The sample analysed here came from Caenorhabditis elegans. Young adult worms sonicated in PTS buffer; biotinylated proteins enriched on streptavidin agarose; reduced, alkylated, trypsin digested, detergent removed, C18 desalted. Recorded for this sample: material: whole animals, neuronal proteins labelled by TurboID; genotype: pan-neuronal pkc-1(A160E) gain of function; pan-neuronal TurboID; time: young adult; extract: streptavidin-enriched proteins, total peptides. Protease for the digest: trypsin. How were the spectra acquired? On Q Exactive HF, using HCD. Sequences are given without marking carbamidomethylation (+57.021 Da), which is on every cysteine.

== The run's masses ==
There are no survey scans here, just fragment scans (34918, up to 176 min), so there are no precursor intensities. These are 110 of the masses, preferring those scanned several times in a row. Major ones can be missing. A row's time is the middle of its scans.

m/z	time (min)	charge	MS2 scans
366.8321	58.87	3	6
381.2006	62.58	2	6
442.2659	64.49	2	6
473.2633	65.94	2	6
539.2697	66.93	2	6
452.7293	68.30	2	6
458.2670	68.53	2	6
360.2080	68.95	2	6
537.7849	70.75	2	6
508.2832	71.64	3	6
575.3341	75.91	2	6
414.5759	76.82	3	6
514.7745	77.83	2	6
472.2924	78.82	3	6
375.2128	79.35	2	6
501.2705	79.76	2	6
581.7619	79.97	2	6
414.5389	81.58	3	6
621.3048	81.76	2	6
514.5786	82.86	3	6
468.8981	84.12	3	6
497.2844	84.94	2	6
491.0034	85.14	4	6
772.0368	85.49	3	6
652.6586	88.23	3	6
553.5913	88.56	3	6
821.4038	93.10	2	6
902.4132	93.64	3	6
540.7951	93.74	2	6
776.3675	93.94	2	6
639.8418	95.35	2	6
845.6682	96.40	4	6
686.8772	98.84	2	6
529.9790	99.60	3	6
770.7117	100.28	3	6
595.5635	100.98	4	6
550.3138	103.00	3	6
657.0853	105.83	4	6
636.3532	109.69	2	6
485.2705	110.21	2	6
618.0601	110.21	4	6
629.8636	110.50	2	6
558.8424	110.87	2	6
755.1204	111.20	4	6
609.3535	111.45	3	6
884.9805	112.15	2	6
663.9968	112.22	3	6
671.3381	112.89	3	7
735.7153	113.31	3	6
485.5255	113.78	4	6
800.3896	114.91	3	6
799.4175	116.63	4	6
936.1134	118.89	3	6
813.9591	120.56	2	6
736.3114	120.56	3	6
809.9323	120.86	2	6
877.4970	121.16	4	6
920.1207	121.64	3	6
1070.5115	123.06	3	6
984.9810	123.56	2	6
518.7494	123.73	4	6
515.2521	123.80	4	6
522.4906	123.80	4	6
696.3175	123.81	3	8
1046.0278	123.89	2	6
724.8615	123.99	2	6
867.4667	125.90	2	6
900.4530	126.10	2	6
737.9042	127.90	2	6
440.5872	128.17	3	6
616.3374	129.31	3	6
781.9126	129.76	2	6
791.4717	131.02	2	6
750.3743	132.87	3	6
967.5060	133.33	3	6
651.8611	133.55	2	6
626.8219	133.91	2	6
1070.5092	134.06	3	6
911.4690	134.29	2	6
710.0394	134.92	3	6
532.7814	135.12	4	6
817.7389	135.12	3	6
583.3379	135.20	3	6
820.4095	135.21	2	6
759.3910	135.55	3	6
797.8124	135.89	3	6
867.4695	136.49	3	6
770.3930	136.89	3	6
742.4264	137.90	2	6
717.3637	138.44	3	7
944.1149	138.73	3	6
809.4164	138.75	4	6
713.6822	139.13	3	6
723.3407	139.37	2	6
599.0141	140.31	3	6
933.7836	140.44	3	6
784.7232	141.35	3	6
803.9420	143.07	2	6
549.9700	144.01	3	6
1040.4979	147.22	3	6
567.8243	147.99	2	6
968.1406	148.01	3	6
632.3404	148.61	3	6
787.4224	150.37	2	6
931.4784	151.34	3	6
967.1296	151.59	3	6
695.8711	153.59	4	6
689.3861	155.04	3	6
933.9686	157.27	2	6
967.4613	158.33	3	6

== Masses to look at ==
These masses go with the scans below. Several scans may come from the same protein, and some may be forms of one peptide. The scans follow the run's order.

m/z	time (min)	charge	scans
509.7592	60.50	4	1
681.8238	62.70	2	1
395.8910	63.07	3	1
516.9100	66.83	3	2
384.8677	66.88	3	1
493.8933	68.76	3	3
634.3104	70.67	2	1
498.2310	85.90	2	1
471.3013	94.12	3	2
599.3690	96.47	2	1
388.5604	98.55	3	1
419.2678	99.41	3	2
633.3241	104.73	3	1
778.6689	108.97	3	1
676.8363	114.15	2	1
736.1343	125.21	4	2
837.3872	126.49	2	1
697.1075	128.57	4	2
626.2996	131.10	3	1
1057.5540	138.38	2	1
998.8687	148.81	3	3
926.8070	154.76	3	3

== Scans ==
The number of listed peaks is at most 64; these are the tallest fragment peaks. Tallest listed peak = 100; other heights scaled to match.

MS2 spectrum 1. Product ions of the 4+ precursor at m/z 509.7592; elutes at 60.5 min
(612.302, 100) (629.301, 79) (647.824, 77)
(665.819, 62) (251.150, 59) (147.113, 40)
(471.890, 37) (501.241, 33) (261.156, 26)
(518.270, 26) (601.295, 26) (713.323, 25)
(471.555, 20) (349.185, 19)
Sequence: SREQQLADQSRPYDSKK
Probability correct: 0.90
Ions assigned: 147.113 y1 +K, 612.302 y10^2, 647.824 y11^2 +A, 501.241 b4, 629.301 b5 +Q

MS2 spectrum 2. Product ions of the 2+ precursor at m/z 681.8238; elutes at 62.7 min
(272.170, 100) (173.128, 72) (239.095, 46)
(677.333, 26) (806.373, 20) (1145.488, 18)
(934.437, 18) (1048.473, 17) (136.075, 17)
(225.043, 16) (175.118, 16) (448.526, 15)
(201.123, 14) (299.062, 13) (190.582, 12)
Sequence: SLNNQENYQPR
Probability correct: 0.99
Ions assigned: 175.118 y1 +R, 272.170 y2 +P, 677.333 y5 +NYQ, 806.373 y6 +E, 934.437 y7 +Q, 1048.473 y8 +N, 201.123 b2 +SL, 1145.488 y9-17, 173.128 a2, 136.075 immonium Y

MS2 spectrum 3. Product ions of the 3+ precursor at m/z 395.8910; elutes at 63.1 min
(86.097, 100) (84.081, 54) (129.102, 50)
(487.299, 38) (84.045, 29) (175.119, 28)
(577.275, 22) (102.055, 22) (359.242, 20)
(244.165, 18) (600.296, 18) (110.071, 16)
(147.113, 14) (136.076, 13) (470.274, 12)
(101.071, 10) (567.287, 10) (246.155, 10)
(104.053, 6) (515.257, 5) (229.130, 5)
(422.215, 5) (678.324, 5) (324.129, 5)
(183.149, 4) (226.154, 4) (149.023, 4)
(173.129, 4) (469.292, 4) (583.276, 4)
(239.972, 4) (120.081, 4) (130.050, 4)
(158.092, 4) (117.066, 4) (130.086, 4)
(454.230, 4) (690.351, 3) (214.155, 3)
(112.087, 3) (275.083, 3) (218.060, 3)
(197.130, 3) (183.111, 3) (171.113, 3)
Sequence: KVENEVQIAR
Probability correct: 0.99
Ions assigned: 175.119 y1 +R, 246.155 y2 +A, 359.242 y3 +I, 487.299 y4 +Q, 600.296 b5, 158.092 y1-17, 229.130 y2-17, 470.274 y4-17, 454.230 b4-17, 583.276 b5-17, 84.045 immonium E-18, 84.081 immonium K-17, 86.097 immonium L/I, 101.071 immonium Q, 102.055 immonium E, 112.087 immonium R-17

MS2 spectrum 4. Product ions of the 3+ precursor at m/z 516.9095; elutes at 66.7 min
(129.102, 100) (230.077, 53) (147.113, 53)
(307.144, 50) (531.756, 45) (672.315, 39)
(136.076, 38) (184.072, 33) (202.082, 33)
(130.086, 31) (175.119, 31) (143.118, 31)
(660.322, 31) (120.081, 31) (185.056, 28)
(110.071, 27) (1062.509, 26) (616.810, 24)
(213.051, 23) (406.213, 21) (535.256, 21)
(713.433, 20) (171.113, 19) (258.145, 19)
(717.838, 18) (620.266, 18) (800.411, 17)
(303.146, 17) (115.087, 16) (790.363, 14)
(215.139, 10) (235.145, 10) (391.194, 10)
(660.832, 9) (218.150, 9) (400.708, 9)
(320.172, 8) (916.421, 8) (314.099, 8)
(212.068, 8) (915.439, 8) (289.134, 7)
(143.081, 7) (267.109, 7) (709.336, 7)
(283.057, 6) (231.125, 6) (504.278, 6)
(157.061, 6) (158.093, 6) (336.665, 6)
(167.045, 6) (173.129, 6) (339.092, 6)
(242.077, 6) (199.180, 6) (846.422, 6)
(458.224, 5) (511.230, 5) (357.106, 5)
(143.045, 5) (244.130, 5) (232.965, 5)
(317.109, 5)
Sequence: NDSGIFDKHEVCK
Probability correct: 0.99
Ions assigned: 147.113 y1 +K, 307.144 y2 +C, 406.213 y3 +V, 535.256 y4 +E, 672.315 y5 +H, 336.665 y5^2, 800.411 y6 +K, 400.708 y6^2, 915.439 y7 +D, 458.224 y7^2, 1062.509 y8 +F, 531.756 y8^2, 616.810 y10^2 +GI, 660.322 y11^2 +S, 717.838 y12^2 +D, 230.077 b2 +ND, 317.109 b3 +S, 129.102 y1-18, 130.086 y1-17, 289.134 y2-18, 709.336 y12-17^2, 212.068 b2-18, 213.051 b2-17, 357.106 b4-17, 202.082 a2, 511.230 prec-17^3, 143.118 int GI-28, 171.113 int GI, 244.130 int DK, 258.145 int SGI, 267.109 int HE, 110.071 immonium H, 120.081 immonium F

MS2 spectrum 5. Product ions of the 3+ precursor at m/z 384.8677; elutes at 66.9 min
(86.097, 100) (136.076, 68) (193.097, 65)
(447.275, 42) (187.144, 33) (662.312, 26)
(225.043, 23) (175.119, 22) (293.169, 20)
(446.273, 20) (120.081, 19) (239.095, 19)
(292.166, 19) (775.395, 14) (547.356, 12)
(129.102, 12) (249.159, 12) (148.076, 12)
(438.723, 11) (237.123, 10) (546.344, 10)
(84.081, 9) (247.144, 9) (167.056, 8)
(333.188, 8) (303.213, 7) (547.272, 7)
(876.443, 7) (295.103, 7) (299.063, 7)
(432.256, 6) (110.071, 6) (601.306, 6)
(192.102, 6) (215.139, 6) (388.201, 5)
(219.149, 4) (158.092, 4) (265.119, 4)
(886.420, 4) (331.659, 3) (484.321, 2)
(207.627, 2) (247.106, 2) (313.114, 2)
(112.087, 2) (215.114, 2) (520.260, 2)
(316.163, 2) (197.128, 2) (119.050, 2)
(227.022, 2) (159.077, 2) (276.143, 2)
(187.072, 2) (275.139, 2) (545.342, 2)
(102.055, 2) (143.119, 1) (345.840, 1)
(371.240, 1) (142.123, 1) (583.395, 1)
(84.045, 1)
Sequence: IYTLDDEKR
Probability correct: 0.99
Ions assigned: 175.119 y1 +R, 303.213 y2 +K, 432.256 y3 +E, 662.312 y5 +DD, 331.659 y5^2, 775.395 y6 +L, 388.201 y6^2, 876.443 y7 +T, 438.723 y7^2, 520.260 y8^2 +Y, 158.092 y1-17, 207.627 y3-18^2, 249.159 a2, 84.045 immonium E-18, 84.081 immonium K-17, 86.097 immonium L/I, 102.055 immonium E, 112.087 immonium R-17, 136.076 immonium Y

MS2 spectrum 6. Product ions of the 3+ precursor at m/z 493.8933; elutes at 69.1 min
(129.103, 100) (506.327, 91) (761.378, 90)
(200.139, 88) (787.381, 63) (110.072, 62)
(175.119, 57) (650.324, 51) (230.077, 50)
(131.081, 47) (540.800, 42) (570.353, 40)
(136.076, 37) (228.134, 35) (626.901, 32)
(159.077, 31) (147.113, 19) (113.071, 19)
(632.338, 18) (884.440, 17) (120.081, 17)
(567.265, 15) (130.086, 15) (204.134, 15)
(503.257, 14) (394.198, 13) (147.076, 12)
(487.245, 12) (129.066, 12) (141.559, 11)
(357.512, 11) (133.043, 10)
Sequence: ASSTCSVHFDNVR
Probability correct: 0.99
Ions assigned: 175.119 y1 +R, 503.257 y4 +DNV, 650.324 y5 +F, 787.381 y6 +H, 394.198 y6^2, 487.245 y8^2 +SV, 567.265 y9^2 +C, 159.077 b2 +AS, 131.081 a2, 110.072 immonium H, 120.081 immonium F, 133.043 immonium C(cam)

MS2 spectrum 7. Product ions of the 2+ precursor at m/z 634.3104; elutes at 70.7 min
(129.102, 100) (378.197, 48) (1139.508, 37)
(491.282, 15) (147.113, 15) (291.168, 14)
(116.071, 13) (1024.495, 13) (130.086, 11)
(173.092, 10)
Sequence: KDGDDFVISGSK
Probability correct: 0.99
Ions assigned: 147.113 y1 +K, 291.168 y3 +GS, 378.197 y4 +S, 491.282 y5 +I, 1024.495 y10, 129.102 y1-18, 130.086 y1-17

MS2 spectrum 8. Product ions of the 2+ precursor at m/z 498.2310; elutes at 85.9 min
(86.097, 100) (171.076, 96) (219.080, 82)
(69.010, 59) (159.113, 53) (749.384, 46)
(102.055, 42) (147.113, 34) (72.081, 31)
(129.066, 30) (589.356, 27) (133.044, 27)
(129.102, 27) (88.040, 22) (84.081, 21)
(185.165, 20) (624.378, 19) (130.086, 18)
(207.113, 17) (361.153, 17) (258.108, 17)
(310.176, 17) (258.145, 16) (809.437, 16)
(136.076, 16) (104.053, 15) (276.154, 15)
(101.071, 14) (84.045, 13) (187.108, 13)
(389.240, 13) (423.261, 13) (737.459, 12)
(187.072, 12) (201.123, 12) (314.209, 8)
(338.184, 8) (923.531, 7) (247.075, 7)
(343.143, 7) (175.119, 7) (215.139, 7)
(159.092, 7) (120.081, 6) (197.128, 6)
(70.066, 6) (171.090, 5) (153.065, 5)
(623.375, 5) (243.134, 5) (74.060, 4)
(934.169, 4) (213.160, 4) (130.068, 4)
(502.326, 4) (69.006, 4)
Sequence: DMCSLIEK
Probability correct: 0.99
Ions assigned: 147.113 y1 +K, 276.154 y2 +E, 389.240 y3 +I, 502.326 y4 +L, 589.356 y5 +S, 749.384 y6 +C, 247.075 b2 +DM, 129.102 y1-18, 130.086 y1-17, 258.145 y2-18, 88.040 a1, 219.080 a2, 314.209 int SLI, 343.143 int CSL-18, 361.153 int CSL, 84.045 immonium E-18, 84.081 immonium K-17, 86.097 immonium L/I, 102.055 immonium E, 104.053 immonium M, 133.044 immonium C(cam)

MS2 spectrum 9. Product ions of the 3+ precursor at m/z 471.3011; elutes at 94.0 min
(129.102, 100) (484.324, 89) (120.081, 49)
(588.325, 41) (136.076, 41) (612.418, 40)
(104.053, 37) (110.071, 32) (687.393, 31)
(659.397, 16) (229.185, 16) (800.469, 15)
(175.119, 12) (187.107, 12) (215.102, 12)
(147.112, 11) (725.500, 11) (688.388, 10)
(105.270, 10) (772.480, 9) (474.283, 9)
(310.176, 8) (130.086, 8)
Sequence: RFAVNVIKPLVR
Probability correct: 0.99
Ions assigned: 175.119 y1 +R, 484.324 y4 +PLV, 612.418 y5 +K, 725.500 y6 +I, 474.283 b4, 588.325 b5 +N, 687.393 b6 +V, 800.469 b7 +I, 659.397 a6, 772.480 a7, 120.081 immonium F

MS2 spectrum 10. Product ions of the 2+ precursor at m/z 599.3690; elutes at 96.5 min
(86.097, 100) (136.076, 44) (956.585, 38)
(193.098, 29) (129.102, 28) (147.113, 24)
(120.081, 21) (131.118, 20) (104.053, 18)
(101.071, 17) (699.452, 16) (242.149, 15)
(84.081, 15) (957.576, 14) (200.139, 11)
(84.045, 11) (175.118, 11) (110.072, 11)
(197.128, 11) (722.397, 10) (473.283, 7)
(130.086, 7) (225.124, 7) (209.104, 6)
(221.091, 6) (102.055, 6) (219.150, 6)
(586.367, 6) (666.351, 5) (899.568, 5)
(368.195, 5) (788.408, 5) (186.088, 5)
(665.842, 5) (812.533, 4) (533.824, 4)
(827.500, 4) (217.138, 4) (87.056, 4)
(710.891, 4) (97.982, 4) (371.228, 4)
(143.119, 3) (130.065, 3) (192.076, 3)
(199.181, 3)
Sequence: IQGSILIAVQR
Probability correct: 0.99
Ions assigned: 175.118 y1 +R, 473.283 y4 +AVQ, 586.367 y5 +I, 699.452 y6 +L, 812.533 y7 +I, 899.568 y8 +S, 956.585 y9 +G, 242.149 b2 +IQ, 533.824 y10-18^2, 225.124 b2-17, 368.195 b4-18, 371.228 int GSIL, 84.045 immonium Q-17, 86.097 immonium L/I, 101.071 immonium Q

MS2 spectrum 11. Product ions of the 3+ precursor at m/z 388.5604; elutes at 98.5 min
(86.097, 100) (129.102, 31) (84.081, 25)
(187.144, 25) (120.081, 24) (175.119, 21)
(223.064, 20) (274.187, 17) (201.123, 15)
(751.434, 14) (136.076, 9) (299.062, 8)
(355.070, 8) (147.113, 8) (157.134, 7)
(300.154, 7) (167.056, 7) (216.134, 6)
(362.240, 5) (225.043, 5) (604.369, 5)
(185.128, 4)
Sequence: LADLFELSKK
Probability correct: 0.99
Ions assigned: 147.113 y1 +K, 362.240 y3 +SK, 604.369 y5 +EL, 751.434 y6 +F, 185.128 b2 +LA, 300.154 b3 +D, 129.102 y1-18, 157.134 a2, 201.123 int LS, 216.134 int SK, 84.081 immonium K-17, 86.097 immonium L/I, 120.081 immonium F

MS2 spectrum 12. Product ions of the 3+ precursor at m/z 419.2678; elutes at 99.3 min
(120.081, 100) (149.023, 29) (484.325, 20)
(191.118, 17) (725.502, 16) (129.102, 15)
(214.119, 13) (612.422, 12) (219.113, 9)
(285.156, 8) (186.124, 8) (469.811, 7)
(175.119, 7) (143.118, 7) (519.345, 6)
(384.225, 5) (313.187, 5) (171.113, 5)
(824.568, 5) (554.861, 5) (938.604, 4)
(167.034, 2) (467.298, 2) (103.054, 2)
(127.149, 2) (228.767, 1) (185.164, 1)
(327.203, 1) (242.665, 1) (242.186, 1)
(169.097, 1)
Against scan 9, this peptide measures about 156.10 Da lighter. The peaks in common include that scan's y1, y4, y5 and y6.
Sequence: FAVNVIKPLVR
Probability correct: 0.99
Ions assigned: 175.119 y1 +R, 484.325 y4 +PLV, 242.665 y4^2, 612.422 y5 +K, 725.502 y6 +I, 824.568 y7 +V, 938.604 y8 +N, 469.811 y8^2, 519.345 y9^2 +V, 554.861 y10^2 +A, 219.113 b2 +FA, 467.298 y4-17, 191.118 a2, 143.118 int AV-28, 171.113 int AV, 186.124 int VN-28, 214.119 int VN, 242.186 int IK, 285.156 int AVN, 313.187 int VNV, 327.203 int NVI, 384.225 int AVNV, 120.081 immonium F

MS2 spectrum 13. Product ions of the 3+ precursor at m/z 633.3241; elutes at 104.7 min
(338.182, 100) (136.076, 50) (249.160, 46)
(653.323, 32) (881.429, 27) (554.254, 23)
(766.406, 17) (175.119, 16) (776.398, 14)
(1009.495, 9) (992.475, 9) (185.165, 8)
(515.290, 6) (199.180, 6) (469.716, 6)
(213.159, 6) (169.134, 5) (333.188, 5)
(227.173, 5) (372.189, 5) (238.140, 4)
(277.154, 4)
Sequence: YIKDQQLQDLVTDYR
Probability correct: 0.99
Ions assigned: 175.119 y1 +R, 338.182 y2 +Y, 554.254 y4 +TD, 653.323 y5 +V, 766.406 y6 +L, 881.429 y7 +D, 1009.495 y8 +Q, 277.154 b2 +YI, 776.398 b6, 992.475 y8-17, 249.160 a2, 185.165 int LV-28, 213.159 int LV, 372.189 int KDQ, 136.076 immonium Y

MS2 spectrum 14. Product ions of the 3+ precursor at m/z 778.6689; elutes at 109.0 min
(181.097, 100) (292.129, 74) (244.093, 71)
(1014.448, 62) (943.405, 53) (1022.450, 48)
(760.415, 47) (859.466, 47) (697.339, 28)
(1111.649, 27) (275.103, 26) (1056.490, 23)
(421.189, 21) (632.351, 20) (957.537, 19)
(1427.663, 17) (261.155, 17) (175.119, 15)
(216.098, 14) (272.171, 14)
Sequence: YQDQNEEDAGKLMDYLCNK
Probability correct: 0.90
Ions assigned: 261.155 y2 +NK, 421.189 y3 +C, 697.339 y5 +YL, 943.405 y7 +MD, 1056.490 y8 +L, 1427.663 y12, 292.129 b2 +YQ, 275.103 b2-17, 244.093 int DAG

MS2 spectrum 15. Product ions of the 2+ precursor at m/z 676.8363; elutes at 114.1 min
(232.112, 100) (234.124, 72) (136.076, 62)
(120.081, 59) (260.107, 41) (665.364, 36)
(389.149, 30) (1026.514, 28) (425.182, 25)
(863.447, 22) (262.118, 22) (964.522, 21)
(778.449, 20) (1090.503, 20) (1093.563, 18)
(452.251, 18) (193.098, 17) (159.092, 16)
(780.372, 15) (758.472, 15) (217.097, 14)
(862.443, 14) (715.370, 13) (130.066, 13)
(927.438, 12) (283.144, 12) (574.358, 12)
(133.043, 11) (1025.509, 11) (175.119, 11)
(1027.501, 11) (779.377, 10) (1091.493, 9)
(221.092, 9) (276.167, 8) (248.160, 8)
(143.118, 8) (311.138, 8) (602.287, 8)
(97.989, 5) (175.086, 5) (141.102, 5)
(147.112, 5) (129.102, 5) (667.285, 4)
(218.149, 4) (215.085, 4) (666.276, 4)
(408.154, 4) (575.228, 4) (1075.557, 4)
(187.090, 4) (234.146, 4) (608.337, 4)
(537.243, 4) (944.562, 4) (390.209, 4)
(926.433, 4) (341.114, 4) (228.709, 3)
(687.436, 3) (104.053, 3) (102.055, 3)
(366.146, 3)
Sequence: CVEWLGGVGFTK
Probability correct: 0.99
Ions assigned: 147.112 y1 +K, 248.160 y2 +T, 452.251 y4 +GF, 608.337 y6 +GV, 665.364 y7 +G, 778.449 y8 +L, 964.522 y9 +W, 1093.563 y10 +E, 260.107 b2 +CV, 389.149 b3 +E, 575.228 b4 +W, 129.102 y1-18, 1075.557 y10-18, 133.043 a1, 232.112 a2, 102.055 immonium E, 120.081 immonium F, 159.092 immonium W
Probable co-eluting peptide: NFYFLEM(+15.99)NTR (2+, m/z 675.81): 175.119 y1, 262.118 b2, 276.167 y2, 390.209 y3, 425.182 b3, 537.243 y4, 779.377 y6

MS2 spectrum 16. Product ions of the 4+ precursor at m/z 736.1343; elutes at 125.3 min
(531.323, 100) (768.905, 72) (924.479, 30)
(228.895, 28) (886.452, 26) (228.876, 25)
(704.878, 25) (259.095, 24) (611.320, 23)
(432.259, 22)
Sequence: RAHIDGHVPSPLQQLSEEESSIVGTVR
Probability correct: 0.60
Could also be: other (prob. 0.40)
Ions assigned: 432.259 y4, 531.323 y5 +V, 886.452 b8, 704.878 b13^2, 768.905 b14^2 +Q, 924.479 b17-18^2, 259.095 int EE

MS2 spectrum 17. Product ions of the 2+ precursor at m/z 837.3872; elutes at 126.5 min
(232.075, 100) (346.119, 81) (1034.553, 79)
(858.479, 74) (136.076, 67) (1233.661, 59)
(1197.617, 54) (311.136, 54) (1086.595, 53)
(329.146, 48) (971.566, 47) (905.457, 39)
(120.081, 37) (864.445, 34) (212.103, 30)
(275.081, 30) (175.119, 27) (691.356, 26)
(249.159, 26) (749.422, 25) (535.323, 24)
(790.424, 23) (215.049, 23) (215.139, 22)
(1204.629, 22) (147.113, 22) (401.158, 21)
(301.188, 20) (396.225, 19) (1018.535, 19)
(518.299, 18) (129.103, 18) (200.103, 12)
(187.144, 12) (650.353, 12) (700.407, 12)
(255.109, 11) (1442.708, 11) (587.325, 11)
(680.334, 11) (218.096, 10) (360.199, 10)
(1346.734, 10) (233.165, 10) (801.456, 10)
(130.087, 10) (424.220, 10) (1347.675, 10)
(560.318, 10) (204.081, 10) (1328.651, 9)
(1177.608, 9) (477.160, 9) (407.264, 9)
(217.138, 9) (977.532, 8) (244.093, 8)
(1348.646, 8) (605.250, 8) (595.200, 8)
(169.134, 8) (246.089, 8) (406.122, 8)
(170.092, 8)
Sequence: ACNMYGIDVDQFLK
Probability correct: 0.99
Ions assigned: 147.113 y1 +K, 407.264 y3 +FL, 535.323 y4 +Q, 650.353 y5 +D, 749.422 y6 +V, 864.445 y7 +D, 977.532 y8 +I, 1034.553 y9 +G, 1197.617 y10 +Y, 1328.651 y11 +M, 1442.708 y12 +N, 232.075 b2 +AC, 346.119 b3 +N, 477.160 b4 +M, 129.103 y1-18, 130.087 y1-17, 518.299 y4-17, 424.220 y7-17^2, 204.081 a2, 218.096 int NM-28, 244.093 int DQ, 246.089 int NM, 275.081 int CN, 406.122 int CNM, 120.081 immonium F, 136.076 immonium Y

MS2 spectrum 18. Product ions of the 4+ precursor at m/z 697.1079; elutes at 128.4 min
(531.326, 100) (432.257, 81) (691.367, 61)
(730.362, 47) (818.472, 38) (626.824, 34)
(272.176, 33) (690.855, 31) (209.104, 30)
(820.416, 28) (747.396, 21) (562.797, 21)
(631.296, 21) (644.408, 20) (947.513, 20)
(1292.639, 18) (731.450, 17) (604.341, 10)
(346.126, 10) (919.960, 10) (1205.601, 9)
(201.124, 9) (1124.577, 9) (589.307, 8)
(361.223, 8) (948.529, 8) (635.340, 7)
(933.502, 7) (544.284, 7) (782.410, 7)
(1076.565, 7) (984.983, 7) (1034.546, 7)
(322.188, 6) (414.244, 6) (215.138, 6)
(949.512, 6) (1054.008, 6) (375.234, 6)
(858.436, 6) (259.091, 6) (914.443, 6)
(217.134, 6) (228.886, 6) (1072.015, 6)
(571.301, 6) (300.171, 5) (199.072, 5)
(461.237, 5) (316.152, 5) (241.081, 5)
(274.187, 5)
Sequence: AHIDGHVPSPLQQLSEEESSIVGTVR
Probability correct: 0.99
Ions assigned: 274.187 y2 +VR, 375.234 y3 +T, 432.257 y4 +G, 531.326 y5 +V, 644.408 y6 +I, 731.450 y7 +S, 818.472 y8 +S, 947.513 y9 +E, 1076.565 y10 +E, 1205.601 y11 +E, 1292.639 y12 +S, 209.104 b2 +AH, 322.188 b3 +I, 631.296 b6 +DGH, 316.152 b6^2, 730.362 b7 +V, 914.443 b9 +PS, 1124.577 b11 +PL, 562.797 b11^2, 626.824 b12^2 +Q, 690.855 b13^2 +Q, 747.396 b14^2 +L, 919.960 b17^2 +SEE, 414.244 y4-18, 201.124 int LS, 241.081 int EE-18, 259.091 int EE, 346.126 int SEE

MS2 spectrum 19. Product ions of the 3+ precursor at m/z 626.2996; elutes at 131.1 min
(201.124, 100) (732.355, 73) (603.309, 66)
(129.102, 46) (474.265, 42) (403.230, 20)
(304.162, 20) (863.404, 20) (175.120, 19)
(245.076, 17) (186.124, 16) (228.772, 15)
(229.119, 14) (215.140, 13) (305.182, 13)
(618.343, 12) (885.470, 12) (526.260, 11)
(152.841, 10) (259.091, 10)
Sequence: GKLEQTLDEMEEAVER
Probability correct: 0.90
Ions assigned: 175.120 y1 +R, 304.162 y2 +E, 403.230 y3 +V, 474.265 y4 +A, 603.309 y5 +E, 732.355 y6 +E, 186.124 b2 +GK, 885.470 b8, 201.124 int LD-28, 215.140 int TL, 229.119 int LD, 245.076 int DE, 259.091 int EE

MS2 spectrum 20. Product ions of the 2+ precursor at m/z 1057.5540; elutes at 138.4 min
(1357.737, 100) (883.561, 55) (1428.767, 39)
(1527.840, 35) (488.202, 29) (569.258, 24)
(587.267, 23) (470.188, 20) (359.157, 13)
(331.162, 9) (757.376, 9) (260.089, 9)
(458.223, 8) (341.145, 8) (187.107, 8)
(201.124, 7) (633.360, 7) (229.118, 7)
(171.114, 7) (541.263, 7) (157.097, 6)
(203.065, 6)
Sequence: EVSDGVVAPDFDPAALSLLAK
Probability correct: 0.90
Ions assigned: 883.561 y9, 1357.737 y13, 1428.767 y14 +A, 1527.840 y15 +V, 229.118 b2 +EV, 488.202 b5 +SDG, 587.267 b6 +V, 757.376 b8 +VA, 470.188 b5-18, 569.258 b6-18, 201.124 a2, 157.097 int GV, 171.114 int VA, 187.107 int VS, 203.065 int SD, 260.089 int SDG, 359.157 int VSDG

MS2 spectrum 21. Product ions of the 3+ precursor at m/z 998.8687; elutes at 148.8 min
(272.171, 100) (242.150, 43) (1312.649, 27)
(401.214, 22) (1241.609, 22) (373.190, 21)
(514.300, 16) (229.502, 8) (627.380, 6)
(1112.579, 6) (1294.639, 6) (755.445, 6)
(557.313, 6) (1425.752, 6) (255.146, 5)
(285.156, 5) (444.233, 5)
Sequence: LQMLALNLSDKLQTLAENNEQILEPR
Probability correct: 0.90
Ions assigned: 272.171 y2 +PR, 401.214 y3 +E, 514.300 y4 +L, 627.380 y5 +I, 755.445 y6 +Q, 1112.579 y9 +NNE, 1241.609 y10 +E, 1312.649 y11 +A, 1425.752 y12 +L, 242.150 b2 +LQ, 373.190 b3 +M, 557.313 b5 +LA, 255.146 y2-17, 1294.639 y11-18

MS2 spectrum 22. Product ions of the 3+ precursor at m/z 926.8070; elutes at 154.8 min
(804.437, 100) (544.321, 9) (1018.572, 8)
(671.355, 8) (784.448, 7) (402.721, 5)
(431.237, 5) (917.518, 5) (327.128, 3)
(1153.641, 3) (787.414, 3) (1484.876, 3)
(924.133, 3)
Sequence: IGIGAQMLGLAQGCFDQTIPYLQQR
Probability correct: 0.90
Ions assigned: 431.237 y3 +QQR, 544.321 y4 +L, 804.437 y6 +PY, 402.721 y6^2, 917.518 y7 +I, 1018.572 y8 +T, 671.355 b7, 784.448 b8 +L, 1153.641 b12, 787.414 y6-17

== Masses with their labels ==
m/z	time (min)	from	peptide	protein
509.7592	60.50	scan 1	SREQQLADQSRPYDSKK	myo-1
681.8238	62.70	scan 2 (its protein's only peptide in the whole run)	SLNNQENYQPR	natc-2 (rests on one peptide)
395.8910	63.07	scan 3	KVENEVQIAR	myo-1
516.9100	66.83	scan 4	NDSGIFDKHEVCK	eif-3.C
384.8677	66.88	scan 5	IYTLDDEKR	eif-3.C
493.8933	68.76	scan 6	ASSTCSVHFDNVR	acdh-3
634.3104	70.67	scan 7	KDGDDFVISGSK	acdh-3
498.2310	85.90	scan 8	DMCSLIEK	eif-3.C
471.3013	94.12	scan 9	RFAVNVIKPLVR	acdh-3
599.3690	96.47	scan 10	IQGSILIAVQR	eif-3.C
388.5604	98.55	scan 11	LADLFELSKK	eif-3.C
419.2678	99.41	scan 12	FAVNVIKPLVR	acdh-3
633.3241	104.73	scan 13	YIKDQQLQDLVTDYR	eif-3.C
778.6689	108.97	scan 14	YQDQNEEDAGKLMDYLCNK	eif-3.C
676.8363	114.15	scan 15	CVEWLGGVGFTK	acdh-3
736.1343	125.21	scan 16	RAHIDGHVPSPLQQLSEEESSIVGTVR (uncertain)	acdh-3, if the peptide is right
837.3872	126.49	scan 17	ACNMYGIDVDQFLK	myo-1
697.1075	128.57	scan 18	AHIDGHVPSPLQQLSEEESSIVGTVR	acdh-3
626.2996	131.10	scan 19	GKLEQTLDEMEEAVER	myo-1
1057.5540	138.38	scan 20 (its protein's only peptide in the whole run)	EVSDGVVAPDFDPAALSLLAK	atic-1 (rests on one peptide)
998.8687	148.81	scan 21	LQMLALNLSDKLQTLAENNEQILEPR	eif-3.C
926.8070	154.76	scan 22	IGIGAQMLGLAQGCFDQTIPYLQQR	acdh-3

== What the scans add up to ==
- Scans 1, 3, 17 and 19: 4 peptides of Myosin-1 (myo-1, P02567). These scans cover residues 17-33, 382-395, 1032-1047 and 1736-1745 of its 1938 residues.
- Scans 4, 5, 8, 10, 11, 13, 14 and 21: 8 peptides of Eukaryotic translation initiation factor 3 subunit C (eif-3.C, O02328). These scans cover residues 152-166, 415-425, 453-460, 469-481, 494-521, 764-773 and 809-834 of its 898 residues.
- Scans 6, 7, 9, 12, 15, 18 and 22: 7 peptides of Short/branched chain specific acyl-CoA dehydrogenase, mitochondrial (acdh-3, O44549). These scans cover residues 27-64, 177-188, 240-252, 278-302 and 368-379 of its 419 residues. Scan 16 may belong here too.